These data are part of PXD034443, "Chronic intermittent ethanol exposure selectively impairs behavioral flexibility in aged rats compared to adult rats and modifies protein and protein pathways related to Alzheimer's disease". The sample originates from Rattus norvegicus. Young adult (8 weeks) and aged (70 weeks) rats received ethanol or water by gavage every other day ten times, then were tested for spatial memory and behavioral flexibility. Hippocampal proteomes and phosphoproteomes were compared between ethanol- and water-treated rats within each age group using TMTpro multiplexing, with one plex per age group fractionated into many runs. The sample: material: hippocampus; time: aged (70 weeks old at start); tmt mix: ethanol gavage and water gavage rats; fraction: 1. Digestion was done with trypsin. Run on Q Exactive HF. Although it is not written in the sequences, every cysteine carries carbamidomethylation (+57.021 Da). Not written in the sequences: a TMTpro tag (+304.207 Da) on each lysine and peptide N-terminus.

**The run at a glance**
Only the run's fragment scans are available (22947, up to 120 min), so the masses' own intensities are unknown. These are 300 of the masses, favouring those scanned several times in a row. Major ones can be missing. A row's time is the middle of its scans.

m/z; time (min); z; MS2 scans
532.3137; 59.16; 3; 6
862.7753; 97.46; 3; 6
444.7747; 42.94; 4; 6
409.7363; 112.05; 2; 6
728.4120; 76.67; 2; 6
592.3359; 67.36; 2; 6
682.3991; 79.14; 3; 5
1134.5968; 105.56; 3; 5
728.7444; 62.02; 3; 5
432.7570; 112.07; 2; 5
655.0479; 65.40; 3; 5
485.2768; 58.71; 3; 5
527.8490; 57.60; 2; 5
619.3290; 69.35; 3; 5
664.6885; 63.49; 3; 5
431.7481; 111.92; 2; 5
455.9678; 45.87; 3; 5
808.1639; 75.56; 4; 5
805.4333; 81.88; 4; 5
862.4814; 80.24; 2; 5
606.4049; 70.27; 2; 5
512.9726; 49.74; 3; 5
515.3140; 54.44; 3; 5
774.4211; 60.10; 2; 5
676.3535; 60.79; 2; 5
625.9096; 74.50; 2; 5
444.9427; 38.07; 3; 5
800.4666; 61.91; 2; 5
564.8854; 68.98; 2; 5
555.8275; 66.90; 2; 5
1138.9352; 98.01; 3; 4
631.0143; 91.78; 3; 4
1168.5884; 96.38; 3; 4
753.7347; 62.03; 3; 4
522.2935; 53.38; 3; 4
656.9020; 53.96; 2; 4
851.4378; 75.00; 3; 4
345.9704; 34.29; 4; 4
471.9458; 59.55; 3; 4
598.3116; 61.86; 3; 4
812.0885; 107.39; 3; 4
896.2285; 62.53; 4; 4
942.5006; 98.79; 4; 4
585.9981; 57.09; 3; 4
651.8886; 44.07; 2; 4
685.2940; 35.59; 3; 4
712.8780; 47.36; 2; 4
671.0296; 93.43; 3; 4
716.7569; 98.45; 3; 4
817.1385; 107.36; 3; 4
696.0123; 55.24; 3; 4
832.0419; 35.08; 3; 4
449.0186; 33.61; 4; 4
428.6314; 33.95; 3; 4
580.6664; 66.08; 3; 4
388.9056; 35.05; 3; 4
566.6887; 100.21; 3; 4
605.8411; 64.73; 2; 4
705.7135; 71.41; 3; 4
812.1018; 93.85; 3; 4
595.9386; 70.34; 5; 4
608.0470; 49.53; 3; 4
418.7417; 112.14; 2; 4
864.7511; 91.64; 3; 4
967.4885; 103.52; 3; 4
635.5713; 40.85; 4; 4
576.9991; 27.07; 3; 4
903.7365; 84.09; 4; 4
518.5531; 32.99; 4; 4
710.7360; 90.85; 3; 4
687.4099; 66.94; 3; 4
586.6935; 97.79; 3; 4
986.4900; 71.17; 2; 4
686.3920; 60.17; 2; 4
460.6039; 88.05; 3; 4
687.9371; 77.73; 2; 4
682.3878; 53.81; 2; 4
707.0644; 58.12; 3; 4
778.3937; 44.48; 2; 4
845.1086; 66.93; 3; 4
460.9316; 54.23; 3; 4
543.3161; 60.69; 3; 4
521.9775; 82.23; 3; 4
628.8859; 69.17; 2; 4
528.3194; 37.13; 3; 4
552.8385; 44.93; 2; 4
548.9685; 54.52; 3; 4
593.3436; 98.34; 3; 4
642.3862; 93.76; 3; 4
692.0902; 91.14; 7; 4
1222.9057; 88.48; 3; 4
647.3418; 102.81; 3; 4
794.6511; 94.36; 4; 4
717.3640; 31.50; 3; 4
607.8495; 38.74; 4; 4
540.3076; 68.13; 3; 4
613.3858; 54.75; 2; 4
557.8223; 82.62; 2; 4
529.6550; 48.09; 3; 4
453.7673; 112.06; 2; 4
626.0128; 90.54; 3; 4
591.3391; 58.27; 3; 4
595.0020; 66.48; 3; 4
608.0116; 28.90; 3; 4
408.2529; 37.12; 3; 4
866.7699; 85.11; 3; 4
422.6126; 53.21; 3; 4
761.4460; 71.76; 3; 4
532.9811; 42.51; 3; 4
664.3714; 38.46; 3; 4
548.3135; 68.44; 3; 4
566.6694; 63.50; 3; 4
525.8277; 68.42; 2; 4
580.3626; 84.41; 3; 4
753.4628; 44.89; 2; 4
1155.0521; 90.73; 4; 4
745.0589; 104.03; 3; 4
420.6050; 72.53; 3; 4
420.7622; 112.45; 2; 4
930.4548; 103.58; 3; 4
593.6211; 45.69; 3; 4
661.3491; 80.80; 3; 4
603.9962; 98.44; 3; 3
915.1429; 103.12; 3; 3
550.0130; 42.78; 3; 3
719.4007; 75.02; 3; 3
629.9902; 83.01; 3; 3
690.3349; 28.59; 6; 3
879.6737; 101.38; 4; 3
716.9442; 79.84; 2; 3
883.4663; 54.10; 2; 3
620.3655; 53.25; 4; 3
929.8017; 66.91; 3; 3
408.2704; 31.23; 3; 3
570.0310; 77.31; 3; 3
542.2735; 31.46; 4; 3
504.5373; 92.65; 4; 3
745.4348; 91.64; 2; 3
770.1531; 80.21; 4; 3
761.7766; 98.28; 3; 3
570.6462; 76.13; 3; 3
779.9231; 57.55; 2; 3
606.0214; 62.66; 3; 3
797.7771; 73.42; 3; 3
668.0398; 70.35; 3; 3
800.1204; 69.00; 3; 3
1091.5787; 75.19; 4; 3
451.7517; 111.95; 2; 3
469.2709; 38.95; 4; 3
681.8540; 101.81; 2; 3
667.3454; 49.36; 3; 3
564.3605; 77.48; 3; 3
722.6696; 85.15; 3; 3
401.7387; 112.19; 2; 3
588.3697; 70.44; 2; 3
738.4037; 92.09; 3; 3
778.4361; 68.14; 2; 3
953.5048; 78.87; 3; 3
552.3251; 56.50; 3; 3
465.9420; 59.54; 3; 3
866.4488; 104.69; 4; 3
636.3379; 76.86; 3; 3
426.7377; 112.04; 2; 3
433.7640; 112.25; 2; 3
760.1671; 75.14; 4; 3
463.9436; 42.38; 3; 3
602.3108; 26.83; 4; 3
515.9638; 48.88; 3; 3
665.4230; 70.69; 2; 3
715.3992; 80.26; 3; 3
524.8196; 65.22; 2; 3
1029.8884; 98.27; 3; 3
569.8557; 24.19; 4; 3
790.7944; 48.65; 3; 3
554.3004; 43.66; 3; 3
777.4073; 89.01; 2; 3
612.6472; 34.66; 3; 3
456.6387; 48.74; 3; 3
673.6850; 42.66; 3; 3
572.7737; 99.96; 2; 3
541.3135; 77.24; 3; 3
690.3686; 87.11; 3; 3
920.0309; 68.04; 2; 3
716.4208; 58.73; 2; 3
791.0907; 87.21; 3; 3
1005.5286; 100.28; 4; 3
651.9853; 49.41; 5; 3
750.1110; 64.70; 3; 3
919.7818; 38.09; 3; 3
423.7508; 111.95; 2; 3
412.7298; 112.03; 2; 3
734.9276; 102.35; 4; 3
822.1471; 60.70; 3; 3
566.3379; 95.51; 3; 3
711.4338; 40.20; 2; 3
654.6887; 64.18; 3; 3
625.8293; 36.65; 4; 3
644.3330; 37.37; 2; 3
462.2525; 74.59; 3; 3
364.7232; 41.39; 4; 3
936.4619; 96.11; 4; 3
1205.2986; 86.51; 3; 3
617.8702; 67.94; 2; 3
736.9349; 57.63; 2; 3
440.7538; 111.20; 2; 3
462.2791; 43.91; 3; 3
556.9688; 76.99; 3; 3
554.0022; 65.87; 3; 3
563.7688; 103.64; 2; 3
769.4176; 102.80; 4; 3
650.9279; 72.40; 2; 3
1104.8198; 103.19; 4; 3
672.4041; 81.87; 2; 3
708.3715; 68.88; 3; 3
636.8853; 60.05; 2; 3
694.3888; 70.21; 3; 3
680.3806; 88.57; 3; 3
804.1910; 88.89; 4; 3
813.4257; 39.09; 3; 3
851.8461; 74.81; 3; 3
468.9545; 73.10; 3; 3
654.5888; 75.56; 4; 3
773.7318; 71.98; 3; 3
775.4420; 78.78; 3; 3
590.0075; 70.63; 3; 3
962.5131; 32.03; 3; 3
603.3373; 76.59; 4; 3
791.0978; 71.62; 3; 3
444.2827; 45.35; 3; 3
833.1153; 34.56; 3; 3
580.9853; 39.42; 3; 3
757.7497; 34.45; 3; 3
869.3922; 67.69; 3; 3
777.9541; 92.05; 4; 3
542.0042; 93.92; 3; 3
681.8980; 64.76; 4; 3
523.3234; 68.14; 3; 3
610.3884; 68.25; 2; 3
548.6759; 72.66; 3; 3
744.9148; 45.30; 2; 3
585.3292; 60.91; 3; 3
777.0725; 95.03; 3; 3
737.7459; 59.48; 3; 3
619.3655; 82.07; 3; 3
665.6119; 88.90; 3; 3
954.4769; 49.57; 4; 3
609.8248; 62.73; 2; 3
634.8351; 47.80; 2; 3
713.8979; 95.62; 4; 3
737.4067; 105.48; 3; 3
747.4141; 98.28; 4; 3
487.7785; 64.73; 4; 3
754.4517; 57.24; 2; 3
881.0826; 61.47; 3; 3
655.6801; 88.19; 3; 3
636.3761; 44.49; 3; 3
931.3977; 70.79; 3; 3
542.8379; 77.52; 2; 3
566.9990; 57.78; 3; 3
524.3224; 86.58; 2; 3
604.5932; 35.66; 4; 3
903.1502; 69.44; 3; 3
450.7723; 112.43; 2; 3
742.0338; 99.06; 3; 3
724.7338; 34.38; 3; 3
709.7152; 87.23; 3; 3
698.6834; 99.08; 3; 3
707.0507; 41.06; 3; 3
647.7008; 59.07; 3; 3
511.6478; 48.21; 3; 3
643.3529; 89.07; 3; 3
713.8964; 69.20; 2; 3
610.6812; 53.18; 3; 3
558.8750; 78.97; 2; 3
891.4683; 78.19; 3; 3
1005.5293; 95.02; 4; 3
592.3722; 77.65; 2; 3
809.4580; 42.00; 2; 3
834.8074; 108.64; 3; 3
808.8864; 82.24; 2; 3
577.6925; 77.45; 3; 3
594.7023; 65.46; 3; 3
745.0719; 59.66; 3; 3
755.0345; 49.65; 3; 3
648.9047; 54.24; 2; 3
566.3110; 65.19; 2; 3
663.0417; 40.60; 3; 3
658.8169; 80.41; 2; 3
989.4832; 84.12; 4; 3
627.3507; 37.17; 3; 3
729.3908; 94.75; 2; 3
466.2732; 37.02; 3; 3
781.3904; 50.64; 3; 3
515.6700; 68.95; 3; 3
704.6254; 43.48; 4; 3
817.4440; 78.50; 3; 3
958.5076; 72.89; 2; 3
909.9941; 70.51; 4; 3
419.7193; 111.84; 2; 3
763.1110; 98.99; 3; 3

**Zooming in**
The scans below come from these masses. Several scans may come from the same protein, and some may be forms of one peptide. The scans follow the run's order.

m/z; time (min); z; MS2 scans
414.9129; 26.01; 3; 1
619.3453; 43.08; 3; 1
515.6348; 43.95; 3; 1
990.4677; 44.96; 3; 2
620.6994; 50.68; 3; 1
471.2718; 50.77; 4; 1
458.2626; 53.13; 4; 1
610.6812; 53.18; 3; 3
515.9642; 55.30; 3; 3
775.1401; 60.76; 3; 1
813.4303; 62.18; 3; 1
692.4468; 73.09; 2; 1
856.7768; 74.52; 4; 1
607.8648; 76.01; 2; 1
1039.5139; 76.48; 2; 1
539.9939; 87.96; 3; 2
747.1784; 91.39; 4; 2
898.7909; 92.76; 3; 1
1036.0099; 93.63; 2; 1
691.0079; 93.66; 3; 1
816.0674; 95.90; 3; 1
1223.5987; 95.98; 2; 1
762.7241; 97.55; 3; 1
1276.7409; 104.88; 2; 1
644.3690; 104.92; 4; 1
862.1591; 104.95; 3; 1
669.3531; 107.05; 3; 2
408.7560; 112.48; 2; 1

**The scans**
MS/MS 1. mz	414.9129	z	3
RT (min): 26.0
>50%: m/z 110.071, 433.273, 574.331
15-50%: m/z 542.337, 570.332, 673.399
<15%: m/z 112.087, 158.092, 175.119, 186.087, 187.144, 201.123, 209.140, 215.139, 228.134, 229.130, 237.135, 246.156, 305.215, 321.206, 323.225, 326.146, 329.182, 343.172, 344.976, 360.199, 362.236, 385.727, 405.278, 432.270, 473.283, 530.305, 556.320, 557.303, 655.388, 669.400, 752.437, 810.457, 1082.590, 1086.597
Proposed sequence: GAHVTINAR [high]
Protein: Drebrin-like protein (Dbnl, Q9JHL4)
Fragment ions: 175.119: y1, 246.156: y2, 360.199: y3, 473.283: y4, 574.331: y5, 673.399: y6, 810.457: y7, 362.236: b1, 433.273: b2, 570.332: b3, 669.400: b4, 385.727: b5 2+, 158.092: y1-NH3, 229.130: y2-NH3, 343.172: y3-NH3, 556.320: y5-H2O, 557.303: y5-NH3, 655.388: y6-H2O, 752.437: b5-H2O, 405.278: a2, 542.337: a3, 186.087: internal-NA, 187.144: internal-TI-CO, 201.123: internal-VT, 209.140: internal-HV-CO, 215.139: internal-TI, 228.134: internal-IN, 237.135: internal-HV, 329.182: internal-TIN, 110.071: immonium H, 112.087: immonium R-NH3, 305.215: cleaved tag

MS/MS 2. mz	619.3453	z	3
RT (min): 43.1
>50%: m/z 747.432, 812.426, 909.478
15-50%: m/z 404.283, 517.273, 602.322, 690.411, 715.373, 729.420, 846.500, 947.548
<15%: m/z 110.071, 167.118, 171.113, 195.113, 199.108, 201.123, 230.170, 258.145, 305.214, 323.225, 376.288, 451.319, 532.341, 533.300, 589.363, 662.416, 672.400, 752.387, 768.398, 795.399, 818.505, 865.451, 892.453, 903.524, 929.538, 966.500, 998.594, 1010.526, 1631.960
Proposed sequence: VQGTGVTPPPTPSGTR [high]
Protein: Pyridoxal-dependent decarboxylase domain-containing protein 1 (Pdxdc1, A0A1W2Q6L1)
Fragment ions: 517.273: y5, 715.373: y7, 812.426: y8, 909.478: y9, 1010.526: y10, 404.283: b1, 532.341: b2, 589.363: b3, 690.411: b4, 747.432: b5, 846.500: b6, 947.548: b7, 795.399: y8-NH3, 892.453: y9-NH3, 672.400: b4-H2O, 729.420: b5-H2O, 929.538: b7-H2O, 376.288: a1, 662.416: a4, 818.505: a6, 167.118: internal-PP-CO, 171.113: internal-TP-CO, 195.113: internal-PP, 199.108: internal-TP, 201.123: internal-VT, 258.145: internal-TGV, 305.214: cleaved tag

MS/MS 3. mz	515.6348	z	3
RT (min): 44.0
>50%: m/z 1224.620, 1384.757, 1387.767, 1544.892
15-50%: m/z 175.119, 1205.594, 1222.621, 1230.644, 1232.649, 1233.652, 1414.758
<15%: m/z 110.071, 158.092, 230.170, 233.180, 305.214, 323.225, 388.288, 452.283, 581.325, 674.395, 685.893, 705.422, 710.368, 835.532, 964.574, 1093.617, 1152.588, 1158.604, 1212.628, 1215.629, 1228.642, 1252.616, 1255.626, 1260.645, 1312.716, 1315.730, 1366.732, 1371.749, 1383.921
Proposed sequence: FEEIKDR [fairly high]
Protein: Calcium dependent secretion activator 2 (Cadps2, A0A8I6GDI0)
Fragment ions: 175.119: y1, 835.532: y4, 964.574: y5, 1093.617: y6, 452.283: b1, 581.325: b2, 710.368: b3, 685.893: b6 2+, 158.092: y1-NH3, 705.422: y3-NH3, 1544.892: parent, 305.214: cleaved tag

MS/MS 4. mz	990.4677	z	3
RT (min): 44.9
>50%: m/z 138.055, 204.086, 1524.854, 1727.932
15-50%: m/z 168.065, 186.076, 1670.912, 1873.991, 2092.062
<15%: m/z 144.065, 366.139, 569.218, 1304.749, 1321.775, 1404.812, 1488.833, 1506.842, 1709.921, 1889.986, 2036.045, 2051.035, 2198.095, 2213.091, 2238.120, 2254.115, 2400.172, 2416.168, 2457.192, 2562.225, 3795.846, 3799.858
Proposed sequence: none found

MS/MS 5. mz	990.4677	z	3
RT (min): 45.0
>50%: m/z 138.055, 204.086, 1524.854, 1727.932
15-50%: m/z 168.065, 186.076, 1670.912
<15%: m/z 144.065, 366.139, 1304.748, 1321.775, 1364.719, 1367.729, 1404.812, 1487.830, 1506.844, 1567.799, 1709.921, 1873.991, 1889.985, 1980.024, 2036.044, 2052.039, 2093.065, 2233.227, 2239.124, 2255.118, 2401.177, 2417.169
Proposed sequence: no confident match

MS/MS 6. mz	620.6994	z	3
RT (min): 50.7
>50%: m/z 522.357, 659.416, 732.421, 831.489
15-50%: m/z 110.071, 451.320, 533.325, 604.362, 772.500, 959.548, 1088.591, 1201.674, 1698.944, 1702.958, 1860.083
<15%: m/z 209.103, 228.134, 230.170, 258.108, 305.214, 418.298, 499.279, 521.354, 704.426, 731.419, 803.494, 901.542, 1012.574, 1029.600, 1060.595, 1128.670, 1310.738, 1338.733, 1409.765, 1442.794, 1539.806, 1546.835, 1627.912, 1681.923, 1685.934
Proposed sequence: LDAQVQELHAK [high]
Protein: Myosin-10 (Myh10, Q9JLT0)
Fragment ions: 451.320: y1, 522.357: y2, 659.416: y3, 772.500: y4, 901.542: y5, 1029.600: y6, 1128.670: y7, 1442.794: y10, 418.298: b1, 533.325: b2, 604.362: b3, 732.421: b4, 831.489: b5, 959.548: b6, 1088.591: b7, 1201.674: b8, 1338.733: b9, 1409.765: b10, 1012.574: y6-NH3, 1310.738: y9-NH3, 704.426: a4, 803.494: a5, 1060.595: a7, 1860.083: parent, 209.103: internal-HA, 228.134: internal-QV, 258.108: internal-QE, 110.071: immonium H, 305.214: cleaved tag

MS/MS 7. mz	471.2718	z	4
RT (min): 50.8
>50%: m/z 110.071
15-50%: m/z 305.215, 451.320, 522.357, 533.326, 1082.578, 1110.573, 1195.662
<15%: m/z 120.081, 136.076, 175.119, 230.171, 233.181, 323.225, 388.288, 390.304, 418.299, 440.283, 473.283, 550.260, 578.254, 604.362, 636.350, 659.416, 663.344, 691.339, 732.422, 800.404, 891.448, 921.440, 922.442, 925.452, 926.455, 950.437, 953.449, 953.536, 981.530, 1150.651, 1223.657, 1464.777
Against scan 6, the neutral mass is about 21.98 Da heavier. Shared peaks include scan 6's b1, b2, b3, b4, y1, y2 and y3. Moved by the same mass: scan 6's b7 to 1110.573, b8 to 1223.657, y7 to 1150.651, y10 to 1464.777.
Proposed sequence: LDAQVQELHAK and a sodium ion in place of a proton (+21.982 Da), position not fixed by the fragments [fairly high]
Protein: Myosin-10 (Myh10, Q9JLT0)
Fragment ions: 451.320: y1, 522.357: y2, 659.416: y3, 1150.651: y7, 1464.777: y10, 418.299: b1, 533.326: b2, 604.362: b3, 732.422: b4, 1110.573: b7, 1223.657: b8, 390.304: a1, 1082.578: a7, 1195.662: a8, 110.071: immonium H, 305.215: cleaved tag

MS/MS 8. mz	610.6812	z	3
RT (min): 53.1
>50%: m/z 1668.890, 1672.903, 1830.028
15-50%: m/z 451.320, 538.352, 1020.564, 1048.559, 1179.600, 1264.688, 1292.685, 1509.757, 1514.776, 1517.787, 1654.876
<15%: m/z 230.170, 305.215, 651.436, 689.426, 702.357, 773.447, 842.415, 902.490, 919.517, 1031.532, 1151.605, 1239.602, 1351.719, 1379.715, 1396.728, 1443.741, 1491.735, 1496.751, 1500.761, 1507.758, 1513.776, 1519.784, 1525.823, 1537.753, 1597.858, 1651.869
Proposed sequence: LRDTEEMLSK [high]
Protein: Charged multivesicular body protein 4B (Chmp4b, A0A8I5ZP83)
Fragment ions: 451.320: y1, 538.352: y2, 651.436: y3, 689.426: b3, 919.517: b5, 1048.559: b6, 1179.600: b7, 1292.685: b8, 1379.715: b9, 1239.602: y8-NH3, 773.447: b4-NH3, 902.490: b5-NH3, 1031.532: b6-NH3, 1020.564: a6, 1151.605: a7, 1264.688: a8, 1351.719: a9, 1830.028: parent, 305.215: cleaved tag

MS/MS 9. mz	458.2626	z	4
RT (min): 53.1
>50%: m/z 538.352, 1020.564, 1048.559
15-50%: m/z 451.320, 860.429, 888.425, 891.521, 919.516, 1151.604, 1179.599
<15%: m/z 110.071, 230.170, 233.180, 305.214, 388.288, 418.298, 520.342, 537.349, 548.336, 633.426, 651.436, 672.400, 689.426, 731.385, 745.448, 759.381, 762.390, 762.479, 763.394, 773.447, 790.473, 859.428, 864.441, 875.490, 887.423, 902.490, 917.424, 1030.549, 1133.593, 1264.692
The same neutral mass as scan 8, at another charge and at about the same time. The peaks in common include that scan's b3, b5, b6, b7, y1, y2 and y3.
Proposed sequence: LRDTEEMLSK [high]
Protein: Charged multivesicular body protein 4B (Chmp4b, A0A8I5ZP83)
Fragment ions: 451.320: y1, 538.352: y2, 651.436: y3, 418.298: b1, 689.426: b3, 790.473: b4, 919.516: b5, 1048.559: b6, 1179.599: b7, 520.342: y2-H2O, 633.426: y3-H2O, 672.400: b3-NH3, 773.447: b4-NH3, 902.490: b5-NH3, 1030.549: b6-H2O, 762.479: a4, 891.521: a5, 1020.564: a6, 1151.604: a7, 305.214: cleaved tag

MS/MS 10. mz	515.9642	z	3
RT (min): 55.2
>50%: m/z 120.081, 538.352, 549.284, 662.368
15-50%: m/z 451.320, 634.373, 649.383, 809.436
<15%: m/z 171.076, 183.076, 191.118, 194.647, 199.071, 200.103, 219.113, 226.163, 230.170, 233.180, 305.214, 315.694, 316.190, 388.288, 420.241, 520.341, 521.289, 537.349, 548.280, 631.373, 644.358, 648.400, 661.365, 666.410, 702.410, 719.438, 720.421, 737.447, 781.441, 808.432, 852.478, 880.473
Proposed sequence: DEIFAQSK [high]
Protein: Myosin-10 (Myh10, Q9JLT0)
Fragment ions: 451.320: y1, 226.163: y1 2+, 538.352: y2, 666.410: y3, 737.447: y4, 420.241: b1, 549.284: b2, 662.368: b3, 809.436: b4, 880.473: b5, 520.341: y2-H2O, 648.400: y3-H2O, 649.383: y3-NH3, 719.438: y4-H2O, 720.421: y4-NH3, 644.358: b3-H2O, 521.289: a2, 634.373: a3, 781.441: a4, 852.478: a5, 191.118: internal-FA-CO, 200.103: internal-AQ, 219.113: internal-FA, 120.081: immonium F, 305.214: cleaved tag

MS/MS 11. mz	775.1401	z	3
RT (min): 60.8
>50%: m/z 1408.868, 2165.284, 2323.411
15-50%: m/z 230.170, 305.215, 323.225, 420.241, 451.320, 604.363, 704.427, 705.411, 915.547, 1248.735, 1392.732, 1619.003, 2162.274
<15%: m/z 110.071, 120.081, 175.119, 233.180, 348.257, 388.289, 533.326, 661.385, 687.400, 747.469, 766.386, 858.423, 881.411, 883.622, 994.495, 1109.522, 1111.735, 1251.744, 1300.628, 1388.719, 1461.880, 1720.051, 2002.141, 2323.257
Proposed sequence: DIATPIPAEEVKK [high]
Protein: Calcium dependent secretion activator 2 (Cadps2, A0A8I6GDI0)
Fragment ions: 451.320: y1, 883.622: y2, 1111.735: y4, 1408.868: y7, 1619.003: y9, 1720.051: y10, 420.241: b1, 533.326: b2, 604.363: b3, 705.411: b4, 915.547: b6, 687.400: b4-H2O, 2323.411: parent, 305.215: cleaved tag

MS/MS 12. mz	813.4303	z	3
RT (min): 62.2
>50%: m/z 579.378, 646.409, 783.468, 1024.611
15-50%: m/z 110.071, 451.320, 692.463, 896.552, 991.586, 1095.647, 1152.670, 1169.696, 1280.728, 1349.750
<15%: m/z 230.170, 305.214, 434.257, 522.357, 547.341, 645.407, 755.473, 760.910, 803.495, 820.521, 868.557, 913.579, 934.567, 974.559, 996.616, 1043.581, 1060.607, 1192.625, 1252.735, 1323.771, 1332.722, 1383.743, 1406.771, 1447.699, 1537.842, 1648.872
Proposed sequence: no peptide assigned

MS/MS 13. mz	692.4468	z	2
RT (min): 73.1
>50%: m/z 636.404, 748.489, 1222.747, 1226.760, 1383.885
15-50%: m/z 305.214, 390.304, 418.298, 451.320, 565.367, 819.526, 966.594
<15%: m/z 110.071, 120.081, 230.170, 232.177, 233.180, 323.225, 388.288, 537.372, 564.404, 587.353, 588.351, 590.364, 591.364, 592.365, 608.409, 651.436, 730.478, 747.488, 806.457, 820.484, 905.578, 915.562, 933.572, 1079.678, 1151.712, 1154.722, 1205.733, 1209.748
Proposed sequence: LFAPSIK [high]
Protein: Contactin-2 (Cntn2, P22063)
Fragment ions: 451.320: y1, 564.404: y2, 651.436: y3, 748.489: y4, 819.526: y5, 966.594: y6, 418.298: b1, 565.367: b2, 636.404: b3, 820.484: b5, 933.572: b6, 730.478: y4-H2O, 915.562: b6-H2O, 390.304: a1, 537.372: a2, 608.409: a3, 905.578: a6, 1383.885: parent, 120.081: immonium F, 305.214: cleaved tag

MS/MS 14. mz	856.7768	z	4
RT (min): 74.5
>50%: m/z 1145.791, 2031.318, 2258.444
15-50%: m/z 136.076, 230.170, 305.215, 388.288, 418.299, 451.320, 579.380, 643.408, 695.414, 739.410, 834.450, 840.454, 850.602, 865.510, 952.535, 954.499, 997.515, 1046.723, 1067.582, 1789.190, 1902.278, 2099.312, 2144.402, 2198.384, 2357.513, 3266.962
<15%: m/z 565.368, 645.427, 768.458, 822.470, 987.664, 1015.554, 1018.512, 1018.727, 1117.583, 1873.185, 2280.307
Proposed sequence: IKPVVPNKIEINVLNTCQK [high]
Protein: MAP7 domain-containing protein 2 (Map7d2, D4A4L4)
Fragment ions: 451.320: y1, 579.380: y2, 739.410: y3, 840.454: y4, 954.499: y5, 1067.582: y6, 418.299: b1, 850.602: b2, 1046.723: b4, 1145.791: b5, 1789.190: b8, 1902.278: b9, 2031.318: b10, 2144.402: b11, 2258.444: b12, 2357.513: b13, 1018.727: a4, 305.215: cleaved tag

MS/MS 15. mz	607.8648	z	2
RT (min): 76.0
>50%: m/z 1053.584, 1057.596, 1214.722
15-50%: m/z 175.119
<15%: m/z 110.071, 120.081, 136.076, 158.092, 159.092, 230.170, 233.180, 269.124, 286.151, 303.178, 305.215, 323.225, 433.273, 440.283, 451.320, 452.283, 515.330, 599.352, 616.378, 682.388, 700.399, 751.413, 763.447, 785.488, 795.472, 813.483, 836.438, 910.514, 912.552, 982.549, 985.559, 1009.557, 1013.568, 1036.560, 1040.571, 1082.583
Proposed sequence: FFTLVQR [high]
Protein: Phosphatidate cytidylyltransferase 2 (Cds2, Q91XU8)
Fragment ions: 175.119: y1, 303.178: y2, 515.330: y4, 616.378: y5, 763.447: y6, 452.283: b1, 599.352: b2, 700.399: b3, 813.483: b4, 912.552: b5, 158.092: y1-NH3, 286.151: y2-NH3, 682.388: b3-H2O, 795.472: b4-H2O, 785.488: a4, 1214.722: parent, 120.081: immonium F, 305.215: cleaved tag

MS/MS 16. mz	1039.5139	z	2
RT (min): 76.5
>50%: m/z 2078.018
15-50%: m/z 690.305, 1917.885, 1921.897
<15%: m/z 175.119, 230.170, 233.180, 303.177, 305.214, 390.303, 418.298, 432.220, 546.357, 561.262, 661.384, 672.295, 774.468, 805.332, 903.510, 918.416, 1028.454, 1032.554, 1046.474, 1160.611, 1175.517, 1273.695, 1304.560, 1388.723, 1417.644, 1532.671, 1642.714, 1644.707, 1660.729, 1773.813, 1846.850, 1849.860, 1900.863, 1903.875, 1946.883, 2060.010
Proposed sequence: IQDLEEQLDEEEGAR [high]
Protein: Myosin-10 (Myh10, Q9JLT0)
Fragment ions: 175.119: y1, 303.177: y3, 432.220: y4, 561.262: y5, 690.305: y6, 805.332: y7, 918.416: y8, 1046.474: y9, 1175.517: y10, 1304.560: y11, 1417.644: y12, 1532.671: y13, 1660.729: y14, 418.298: b1, 546.357: b2, 661.384: b3, 774.468: b4, 903.510: b5, 1032.554: b6, 1160.611: b7, 1273.695: b8, 1388.723: b9, 672.295: y6-H2O, 1642.714: y14-H2O, 390.303: a1, 2078.018: parent, 305.214: cleaved tag

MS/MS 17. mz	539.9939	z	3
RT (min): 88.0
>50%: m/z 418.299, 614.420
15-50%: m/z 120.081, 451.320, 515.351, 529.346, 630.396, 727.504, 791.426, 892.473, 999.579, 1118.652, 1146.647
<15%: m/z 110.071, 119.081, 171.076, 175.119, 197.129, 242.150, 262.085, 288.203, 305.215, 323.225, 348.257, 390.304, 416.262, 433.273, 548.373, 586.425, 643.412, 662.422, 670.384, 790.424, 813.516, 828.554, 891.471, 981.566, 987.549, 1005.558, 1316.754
Proposed sequence: LPVLTCTLQLR [high]
Protein: Pyridoxal-dependent decarboxylase domain-containing protein 1 (Pdxdc1, A0A1W2Q6L1)
Fragment ions: 175.119: y1, 288.203: y2, 416.262: y3, 529.346: y4, 630.396: y5, 790.424: y6, 891.471: y7, 418.299: b1, 515.351: b2, 614.420: b3, 727.504: b4, 828.554: b5, 390.304: a1, 586.425: a3, 197.129: internal-PV, 242.150: internal-LQ, 262.085: internal-TC, 305.215: cleaved tag

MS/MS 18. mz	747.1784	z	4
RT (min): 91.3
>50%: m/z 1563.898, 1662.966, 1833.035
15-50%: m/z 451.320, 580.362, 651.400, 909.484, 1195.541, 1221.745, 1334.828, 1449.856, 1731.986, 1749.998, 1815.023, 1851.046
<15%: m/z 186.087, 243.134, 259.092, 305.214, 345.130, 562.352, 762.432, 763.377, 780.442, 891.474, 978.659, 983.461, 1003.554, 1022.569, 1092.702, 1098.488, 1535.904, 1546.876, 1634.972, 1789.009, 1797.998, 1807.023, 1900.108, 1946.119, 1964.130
Proposed sequence: KLQNELDNVSTLLEEAEK [high]
Protein: Myosin-10 (Myh10, Q9JLT0)
Fragment ions: 451.320: y1, 580.362: y2, 651.400: y3, 780.442: y4, 909.484: y5, 1022.569: y6, 978.659: b3, 1092.702: b4, 1221.745: b5, 1334.828: b6, 1449.856: b7, 1563.898: b8, 1662.966: b9, 1749.998: b10, 1851.046: b11, 1964.130: b12, 562.352: y2-H2O, 762.432: y4-H2O, 891.474: y5-H2O, 1546.876: b8-NH3, 1731.986: b10-H2O, 1833.035: b11-H2O, 1946.119: b12-H2O, 1535.904: a8, 1634.972: a9, 243.134: internal-EL, 259.092: internal-EE, 305.214: cleaved tag

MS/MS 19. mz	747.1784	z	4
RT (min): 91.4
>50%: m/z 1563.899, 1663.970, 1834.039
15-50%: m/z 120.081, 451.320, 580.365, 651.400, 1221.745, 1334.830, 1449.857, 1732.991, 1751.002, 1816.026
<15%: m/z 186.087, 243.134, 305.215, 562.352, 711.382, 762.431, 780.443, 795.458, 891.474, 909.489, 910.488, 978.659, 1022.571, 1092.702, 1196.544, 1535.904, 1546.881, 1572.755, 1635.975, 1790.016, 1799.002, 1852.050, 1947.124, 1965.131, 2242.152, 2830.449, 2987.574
Same precursor as scan 18 and at about the same time. The peaks in common include that scan's b7, b8, y1, y2, y3, y4, y5 and y6.
Proposed sequence: KLQNELDNVSTLLEEAEK [high]
Protein: Myosin-10 (Myh10, Q9JLT0)
Fragment ions: 451.320: y1, 580.365: y2, 651.400: y3, 780.443: y4, 909.489: y5, 1022.571: y6, 978.659: b3, 1092.702: b4, 1221.745: b5, 1334.830: b6, 1449.857: b7, 1563.899: b8, 562.352: y2-H2O, 762.431: y4-H2O, 891.474: y5-H2O, 1546.881: b8-NH3, 1535.904: a8, 243.134: internal-EL, 305.215: cleaved tag

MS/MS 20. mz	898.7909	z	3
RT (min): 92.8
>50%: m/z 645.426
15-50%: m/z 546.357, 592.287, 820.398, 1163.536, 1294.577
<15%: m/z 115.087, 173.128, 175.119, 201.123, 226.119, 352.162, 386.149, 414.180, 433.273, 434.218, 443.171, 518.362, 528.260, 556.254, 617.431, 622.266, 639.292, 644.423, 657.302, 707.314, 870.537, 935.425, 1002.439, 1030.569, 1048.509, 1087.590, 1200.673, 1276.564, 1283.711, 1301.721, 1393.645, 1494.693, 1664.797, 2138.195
Proposed sequence: QLVPQCGLTVMDLDIDGTCVR [high]
Protein: Pyridoxal-dependent decarboxylase domain-containing protein 1 (Pdxdc1, A0A1W2Q6L1)
Fragment ions: 175.119: y1, 434.218: y3, 592.287: y5, 707.314: y6, 820.398: y7, 935.425: y8, 1048.509: y9, 1163.536: y10, 1294.577: y11, 1393.645: y12, 1494.693: y13, 1664.797: y15, 433.273: b1, 546.357: b2, 645.426: b3, 870.537: b5, 1030.569: b6, 1087.590: b7, 1200.673: b8, 1301.721: b9, 1276.564: y11-H2O, 1283.711: b9-H2O, 518.362: a2, 617.431: a3, 173.128: internal-TV-CO, 201.123: internal-TV, 226.119: internal-PQ, 386.149: internal-PQC, 443.171: internal-PQCG, 556.254: internal-PQCGL, 657.302: internal-PQCGLT

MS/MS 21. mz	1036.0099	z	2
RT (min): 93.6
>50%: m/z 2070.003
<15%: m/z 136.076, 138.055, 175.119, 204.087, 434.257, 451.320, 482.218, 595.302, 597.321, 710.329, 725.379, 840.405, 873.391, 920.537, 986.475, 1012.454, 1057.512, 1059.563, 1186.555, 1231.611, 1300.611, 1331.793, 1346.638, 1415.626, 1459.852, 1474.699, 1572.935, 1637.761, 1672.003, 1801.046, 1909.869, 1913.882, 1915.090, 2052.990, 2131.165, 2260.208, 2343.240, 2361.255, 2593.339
Proposed sequence: EYQN(+0.98)GDGFGYLLSFR [fairly high]
Protein: Contactin-2 (Cntn2, P22063)
Fragment ions: 175.119: y1, 1059.563: y9, 1231.611: y11, 1346.638: y12, 1474.699: y13, 1637.761: y14, 434.257: b1, 597.321: b2, 725.379: b3, 840.405: b4, 1012.454: b6, 136.076: immonium Y

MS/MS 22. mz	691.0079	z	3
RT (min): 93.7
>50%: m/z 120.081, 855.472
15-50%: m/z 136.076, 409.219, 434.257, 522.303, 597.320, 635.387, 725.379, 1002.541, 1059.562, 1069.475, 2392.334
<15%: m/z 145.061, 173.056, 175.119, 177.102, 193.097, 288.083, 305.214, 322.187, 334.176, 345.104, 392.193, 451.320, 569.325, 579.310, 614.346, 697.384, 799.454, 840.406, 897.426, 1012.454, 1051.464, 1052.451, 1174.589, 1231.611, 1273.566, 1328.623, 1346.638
The same neutral mass as scan 21, in a different charge state and at about the same time. The peaks in common include that scan's b2, b3, b4, b6, y1, y9, y11 and y12.
Proposed sequence: EYQN(+0.98)GDGFGYLLSFR [high]
Protein: Contactin-2 (Cntn2, P22063)
Fragment ions: 175.119: y1, 322.187: y2, 409.219: y3, 522.303: y4, 635.387: y5, 855.472: y7, 1002.541: y8, 1059.562: y9, 1174.589: y10, 1231.611: y11, 1346.638: y12, 434.257: b1, 597.320: b2, 725.379: b3, 840.406: b4, 897.426: b5, 1012.454: b6, 1069.475: b7, 1273.566: b9, 392.193: y3-NH3, 1328.623: y12-H2O, 579.310: b2-H2O, 1051.464: b7-H2O, 1052.451: b7-NH3, 569.325: a2, 697.384: a3, 145.061: internal-N(+0.98)G-CO, 173.056: internal-N(+0.98)G, 288.083: internal-N(+0.98)GD, 334.176: internal-GYL, 345.104: internal-N(+0.98)GDG, 120.081: immonium F, 136.076: immonium Y, 305.214: cleaved tag

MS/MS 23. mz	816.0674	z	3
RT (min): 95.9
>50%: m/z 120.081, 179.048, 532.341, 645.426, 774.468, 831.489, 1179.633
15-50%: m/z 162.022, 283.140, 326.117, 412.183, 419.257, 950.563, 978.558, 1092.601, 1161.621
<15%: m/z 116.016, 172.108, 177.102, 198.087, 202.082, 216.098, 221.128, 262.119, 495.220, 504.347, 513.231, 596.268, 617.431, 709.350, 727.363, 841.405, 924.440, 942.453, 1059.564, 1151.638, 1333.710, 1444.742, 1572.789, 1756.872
Proposed sequence: NLIEGFNSPGQETTLNTFC [high]
Protein: MAP7 domain-containing protein 2 (Map7d2, D4A4L4)
Fragment ions: 179.048: y1, 326.117: y2, 419.257: b1, 532.341: b2, 645.426: b3, 774.468: b4, 831.489: b5, 978.558: b6, 1092.601: b7, 1179.633: b8, 1333.710: b10, 1161.621: b8-H2O, 1444.742: b11-NH3, 1572.789: b12-H2O, 504.347: a2, 617.431: a3, 950.563: a6, 1151.638: a8, 198.087: internal-NT-H2O, 202.082: internal-NS, 216.098: internal-NT, 262.119: internal-FN, 283.140: internal-PGQ, 412.183: internal-PGQE, 513.231: internal-PGQET, 120.081: immonium F

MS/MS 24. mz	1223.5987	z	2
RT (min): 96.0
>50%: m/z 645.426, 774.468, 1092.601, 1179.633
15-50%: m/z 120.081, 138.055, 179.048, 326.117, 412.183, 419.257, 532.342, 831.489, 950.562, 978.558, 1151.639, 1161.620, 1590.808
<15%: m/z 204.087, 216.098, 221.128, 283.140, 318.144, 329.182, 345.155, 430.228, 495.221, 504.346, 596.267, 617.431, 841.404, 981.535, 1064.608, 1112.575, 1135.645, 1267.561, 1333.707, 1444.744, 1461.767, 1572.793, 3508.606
Same neutral mass as scan 23, at another charge and at about the same time. Recurring here: that scan's b4, b5, b6, b7, b8, b10, y1 and y2.
Proposed sequence: NLIEGFNSPGQETTLNTFC [high]
Protein: MAP7 domain-containing protein 2 (Map7d2, D4A4L4)
Fragment ions: 179.048: y1, 326.117: y2, 1267.561: y11, 419.257: b1, 532.342: b2, 645.426: b3, 774.468: b4, 831.489: b5, 978.558: b6, 1092.601: b7, 1179.633: b8, 1333.707: b10, 1461.767: b11, 1590.808: b12, 1161.620: b8-H2O, 1444.744: b11-NH3, 1572.793: b12-H2O, 504.346: a2, 617.431: a3, 950.562: a6, 1064.608: a7, 1151.639: a8, 216.098: internal-NT, 283.140: internal-PGQ, 329.182: internal-TLN, 412.183: internal-PGQE, 430.228: internal-TTLN, 120.081: immonium F

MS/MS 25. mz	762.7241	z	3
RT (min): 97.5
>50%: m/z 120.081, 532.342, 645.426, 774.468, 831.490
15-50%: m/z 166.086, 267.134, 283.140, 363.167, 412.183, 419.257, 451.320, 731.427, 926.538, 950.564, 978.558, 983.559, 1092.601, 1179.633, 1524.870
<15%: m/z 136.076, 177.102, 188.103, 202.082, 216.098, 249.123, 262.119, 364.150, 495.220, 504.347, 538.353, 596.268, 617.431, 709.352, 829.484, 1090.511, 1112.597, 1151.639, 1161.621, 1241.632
Compared with scan 23, this peptide measures about 160.03 Da lighter. Recurring here: scan 23's b1, b2, b3, b4, b5, b6, b7 and b8. Shifted by that mass: scan 23's y2 to 166.086 (y1 here).
Proposed sequence: NLIEGFNSPGQETTLNTF [high]
Protein: MAP7 domain-containing protein 2 (Map7d2, D4A4L4)
Fragment ions: 166.086: y1, 267.134: y2, 419.257: b1, 532.342: b2, 645.426: b3, 774.468: b4, 831.490: b5, 978.558: b6, 1092.601: b7, 1179.633: b8, 249.123: y2-H2O, 363.167: y3-H2O, 364.150: y3-NH3, 1090.511: y10-NH3, 1161.621: b8-H2O, 504.347: a2, 617.431: a3, 950.564: a6, 1151.639: a8, 188.103: internal-NT-CO, 202.082: internal-NS, 216.098: internal-NT, 262.119: internal-FN, 283.140: internal-PGQ, 412.183: internal-PGQE, 120.081: immonium F

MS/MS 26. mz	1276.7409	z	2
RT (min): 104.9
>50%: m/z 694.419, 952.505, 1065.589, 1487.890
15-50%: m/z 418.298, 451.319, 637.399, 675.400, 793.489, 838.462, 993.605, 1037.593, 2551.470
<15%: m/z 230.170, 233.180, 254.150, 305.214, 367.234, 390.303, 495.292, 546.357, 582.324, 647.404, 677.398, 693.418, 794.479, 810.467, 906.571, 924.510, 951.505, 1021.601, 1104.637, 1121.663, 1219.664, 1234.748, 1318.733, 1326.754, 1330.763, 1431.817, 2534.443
Proposed sequence: LQEYNIPGVIQSLVGWK [high]
Protein: Phosphatidate cytidylyltransferase 2 (Cds2, Q91XU8)
Fragment ions: 451.319: y1, 637.399: y2, 694.419: y3, 793.489: y4, 906.571: y5, 993.605: y6, 1121.663: y7, 1234.748: y8, 1487.890: y11, 418.298: b1, 546.357: b2, 675.400: b3, 838.462: b4, 952.505: b5, 1065.589: b6, 1219.664: b8, 1318.733: b9, 1431.817: b10, 677.398: y3-NH3, 1104.637: y7-NH3, 390.303: a1, 647.404: a3, 810.467: a4, 924.510: a5, 1037.593: a6, 254.150: internal-PGV, 367.234: internal-IPGV, 495.292: internal-PGVIQ, 582.324: internal-PGVIQS, 305.214: cleaved tag

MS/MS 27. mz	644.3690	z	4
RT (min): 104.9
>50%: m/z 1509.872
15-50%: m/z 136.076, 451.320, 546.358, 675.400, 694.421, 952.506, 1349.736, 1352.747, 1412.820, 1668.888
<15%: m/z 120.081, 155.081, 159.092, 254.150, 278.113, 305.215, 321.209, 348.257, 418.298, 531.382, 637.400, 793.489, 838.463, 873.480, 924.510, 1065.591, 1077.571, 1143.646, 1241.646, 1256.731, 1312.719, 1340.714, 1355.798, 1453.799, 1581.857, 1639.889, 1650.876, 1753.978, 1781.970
Proposed sequence: no peptide assigned

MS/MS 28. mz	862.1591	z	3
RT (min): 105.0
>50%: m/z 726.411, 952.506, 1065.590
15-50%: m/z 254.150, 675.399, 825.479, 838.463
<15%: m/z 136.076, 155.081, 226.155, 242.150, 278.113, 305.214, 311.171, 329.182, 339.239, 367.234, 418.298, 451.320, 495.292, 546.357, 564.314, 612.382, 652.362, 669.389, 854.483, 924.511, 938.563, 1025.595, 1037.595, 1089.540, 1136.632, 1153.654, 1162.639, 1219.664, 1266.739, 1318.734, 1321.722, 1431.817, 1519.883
Against scan 26, the neutral mass is about 31.99 Da heavier. Shared peaks include scan 26's b3, b4, b5, b6, b8, b9, b10 and y1. Shifted by that mass: scan 26's y2 to 669.389, y3 to 726.411, y4 to 825.479, y5 to 938.563, y6 to 1025.595.
Proposed sequence: LQEYNIPGVIQSLVGW(+31.99)K [fairly high]
Protein: Phosphatidate cytidylyltransferase 2 (Cds2, Q91XU8)
Fragment ions: 451.320: y1, 669.389: y2, 726.411: y3, 825.479: y4, 938.563: y5, 1025.595: y6, 1153.654: y7, 1266.739: y8, 1519.883: y11, 418.298: b1, 546.357: b2, 675.399: b3, 838.463: b4, 952.506: b5, 1065.590: b6, 1162.639: b7, 1219.664: b8, 1318.734: b9, 1431.817: b10, 652.362: y2-NH3, 1136.632: y7-NH3, 924.511: a5, 1037.595: a6, 155.081: internal-PG, 242.150: internal-IQ, 254.150: internal-PGV, 278.113: internal-YN, 311.171: internal-IQS-H2O, 329.182: internal-IQS, 367.234: internal-IPGV, 495.292: internal-PGVIQ, 136.076: immonium Y, 305.214: cleaved tag

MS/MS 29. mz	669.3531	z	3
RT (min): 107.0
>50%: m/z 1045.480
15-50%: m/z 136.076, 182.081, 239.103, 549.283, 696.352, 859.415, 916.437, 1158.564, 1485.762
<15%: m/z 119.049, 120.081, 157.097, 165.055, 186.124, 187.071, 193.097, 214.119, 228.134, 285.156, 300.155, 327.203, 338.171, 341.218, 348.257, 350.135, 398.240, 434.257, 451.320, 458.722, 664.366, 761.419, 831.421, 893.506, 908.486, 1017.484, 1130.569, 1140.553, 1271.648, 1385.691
Proposed sequence: EDFYGEILNVAIVGY [high]
Protein: Riboflavin kinase (Rfk, F7FDV5)
Fragment ions: 182.081: y1, 239.103: y2, 338.171: y3, 434.257: b1, 549.283: b2, 696.352: b3, 859.415: b4, 916.437: b5, 1045.480: b6, 1158.564: b7, 1271.648: b8, 1385.691: b9, 1140.553: b7-H2O, 831.421: a4, 1017.484: a6, 1130.569: a7, 157.097: internal-VG, 186.124: internal-NV-CO, 187.071: internal-GE, 214.119: internal-NV, 228.134: internal-LN, 285.156: internal-NVA, 300.155: internal-GEI, 327.203: internal-LNV, 341.218: internal-ILN, 350.135: internal-YGE, 398.240: internal-LNVA, 120.081: immonium F, 136.076: immonium Y

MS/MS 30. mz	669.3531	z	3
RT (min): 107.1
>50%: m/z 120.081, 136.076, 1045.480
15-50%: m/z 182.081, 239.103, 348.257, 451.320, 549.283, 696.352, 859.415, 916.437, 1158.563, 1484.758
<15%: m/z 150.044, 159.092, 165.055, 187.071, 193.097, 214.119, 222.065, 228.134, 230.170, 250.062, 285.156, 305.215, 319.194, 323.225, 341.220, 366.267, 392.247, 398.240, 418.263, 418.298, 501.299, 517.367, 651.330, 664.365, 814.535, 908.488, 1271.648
Same precursor as scan 29 and at about the same time. Recurring here: scan 29's b3, b4, b5, b6, b7, b8, y1 and y2.
Proposed sequence: EDFYGEILNVAIVGY [high]
Protein: Riboflavin kinase (Rfk, F7FDV5)
Fragment ions: 182.081: y1, 239.103: y2, 549.283: b2, 696.352: b3, 859.415: b4, 916.437: b5, 1045.480: b6, 1158.563: b7, 1271.648: b8, 1484.758: b10, 187.071: internal-GE, 214.119: internal-NV, 228.134: internal-LN, 285.156: internal-NVA, 341.220: internal-ILN, 398.240: internal-LNVA, 120.081: immonium F, 136.076: immonium Y, 305.215: cleaved tag

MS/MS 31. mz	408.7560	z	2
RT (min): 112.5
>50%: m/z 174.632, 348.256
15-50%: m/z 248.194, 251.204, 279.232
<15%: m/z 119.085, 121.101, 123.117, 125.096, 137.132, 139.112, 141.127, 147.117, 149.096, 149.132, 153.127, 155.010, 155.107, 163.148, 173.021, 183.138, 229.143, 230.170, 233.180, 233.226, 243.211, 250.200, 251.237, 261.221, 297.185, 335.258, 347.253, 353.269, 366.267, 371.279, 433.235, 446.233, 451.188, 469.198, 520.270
Proposed sequence: no peptide assigned

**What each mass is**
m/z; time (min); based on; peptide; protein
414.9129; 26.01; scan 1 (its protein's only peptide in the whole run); GAHVTINAR; Dbnl (rests on one peptide)
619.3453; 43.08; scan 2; VQGTGVTPPPTPSGTR; Pdxdc1
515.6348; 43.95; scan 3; FEEIKDR; Cadps2
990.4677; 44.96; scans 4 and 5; no label; -
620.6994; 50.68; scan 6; LDAQVQELHAK; Myh10
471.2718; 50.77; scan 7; LDAQVQELHAK, carrying a sodium ion in place of a proton (+21.982 Da) at an undetermined site; Myh10
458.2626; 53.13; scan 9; LRDTEEMLSK; Chmp4b
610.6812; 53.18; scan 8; LRDTEEMLSK; Chmp4b
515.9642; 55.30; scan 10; DEIFAQSK; Myh10
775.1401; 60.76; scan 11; DIATPIPAEEVKK; Cadps2
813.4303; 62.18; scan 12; no label; -
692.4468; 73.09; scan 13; LFAPSIK; Cntn2
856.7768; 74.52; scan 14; IKPVVPNKIEINVLNTCQK; Map7d2
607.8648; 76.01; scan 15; FFTLVQR; Cds2
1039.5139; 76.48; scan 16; IQDLEEQLDEEEGAR; Myh10
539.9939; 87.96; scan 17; LPVLTCTLQLR; Pdxdc1
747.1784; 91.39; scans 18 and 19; KLQNELDNVSTLLEEAEK; Myh10
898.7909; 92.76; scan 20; QLVPQCGLTVMDLDIDGTCVR; Pdxdc1
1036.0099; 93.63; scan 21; EYQN(+0.98)GDGFGYLLSFR; Cntn2
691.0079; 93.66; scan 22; EYQN(+0.98)GDGFGYLLSFR; Cntn2
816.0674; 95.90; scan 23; NLIEGFNSPGQETTLNTFC; Map7d2
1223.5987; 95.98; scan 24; NLIEGFNSPGQETTLNTFC; Map7d2
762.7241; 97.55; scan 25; NLIEGFNSPGQETTLNTF; Map7d2
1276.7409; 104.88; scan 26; LQEYNIPGVIQSLVGWK; Cds2
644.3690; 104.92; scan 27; no label; -
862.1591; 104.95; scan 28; LQEYNIPGVIQSLVGW(+31.99)K; Cds2
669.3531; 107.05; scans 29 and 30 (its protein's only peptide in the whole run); EDFYGEILNVAIVGY; Rfk (rests on one peptide)
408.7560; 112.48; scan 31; no label; -

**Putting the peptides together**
- Scans 2, 17 and 20: 3 peptides of Pyridoxal-dependent decarboxylase domain-containing protein 1 (Pdxdc1, A0A1W2Q6L1). These scans cover residues 475-495, 523-533 and 718-733 of its 820 residues.
- Scans 3 and 11: 2 peptides of Calcium dependent secretion activator 2 (Cadps2, A0A8I6GDI0). These scans cover residues 748-754 and 793-805 of its 1307 residues.
- Scans 6, 7, 10, 16, 18 and 19: 4 peptides of Myosin-10 (Myh10, Q9JLT0). These scans cover residues 952-966, 1257-1267, 1284-1301 and 1669-1676 of its 1976 residues.
- Scans 13, 21 and 22: 2 peptides of Contactin-2 (Cntn2, P22063). These scans cover residues 238-244 and 739-753 of its 1040 residues.
- Scans 14, 23, 24 and 25: 3 peptides of MAP7 domain-containing protein 2 (Map7d2, D4A4L4). These scans cover residues 610-628 and 745-763 of its 763 residues.
- Scans 15, 26 and 28: 2 peptides of Phosphatidate cytidylyltransferase 2 (Cds2, Q91XU8). These scans cover residues 148-154 and 311-327 of its 443 residues.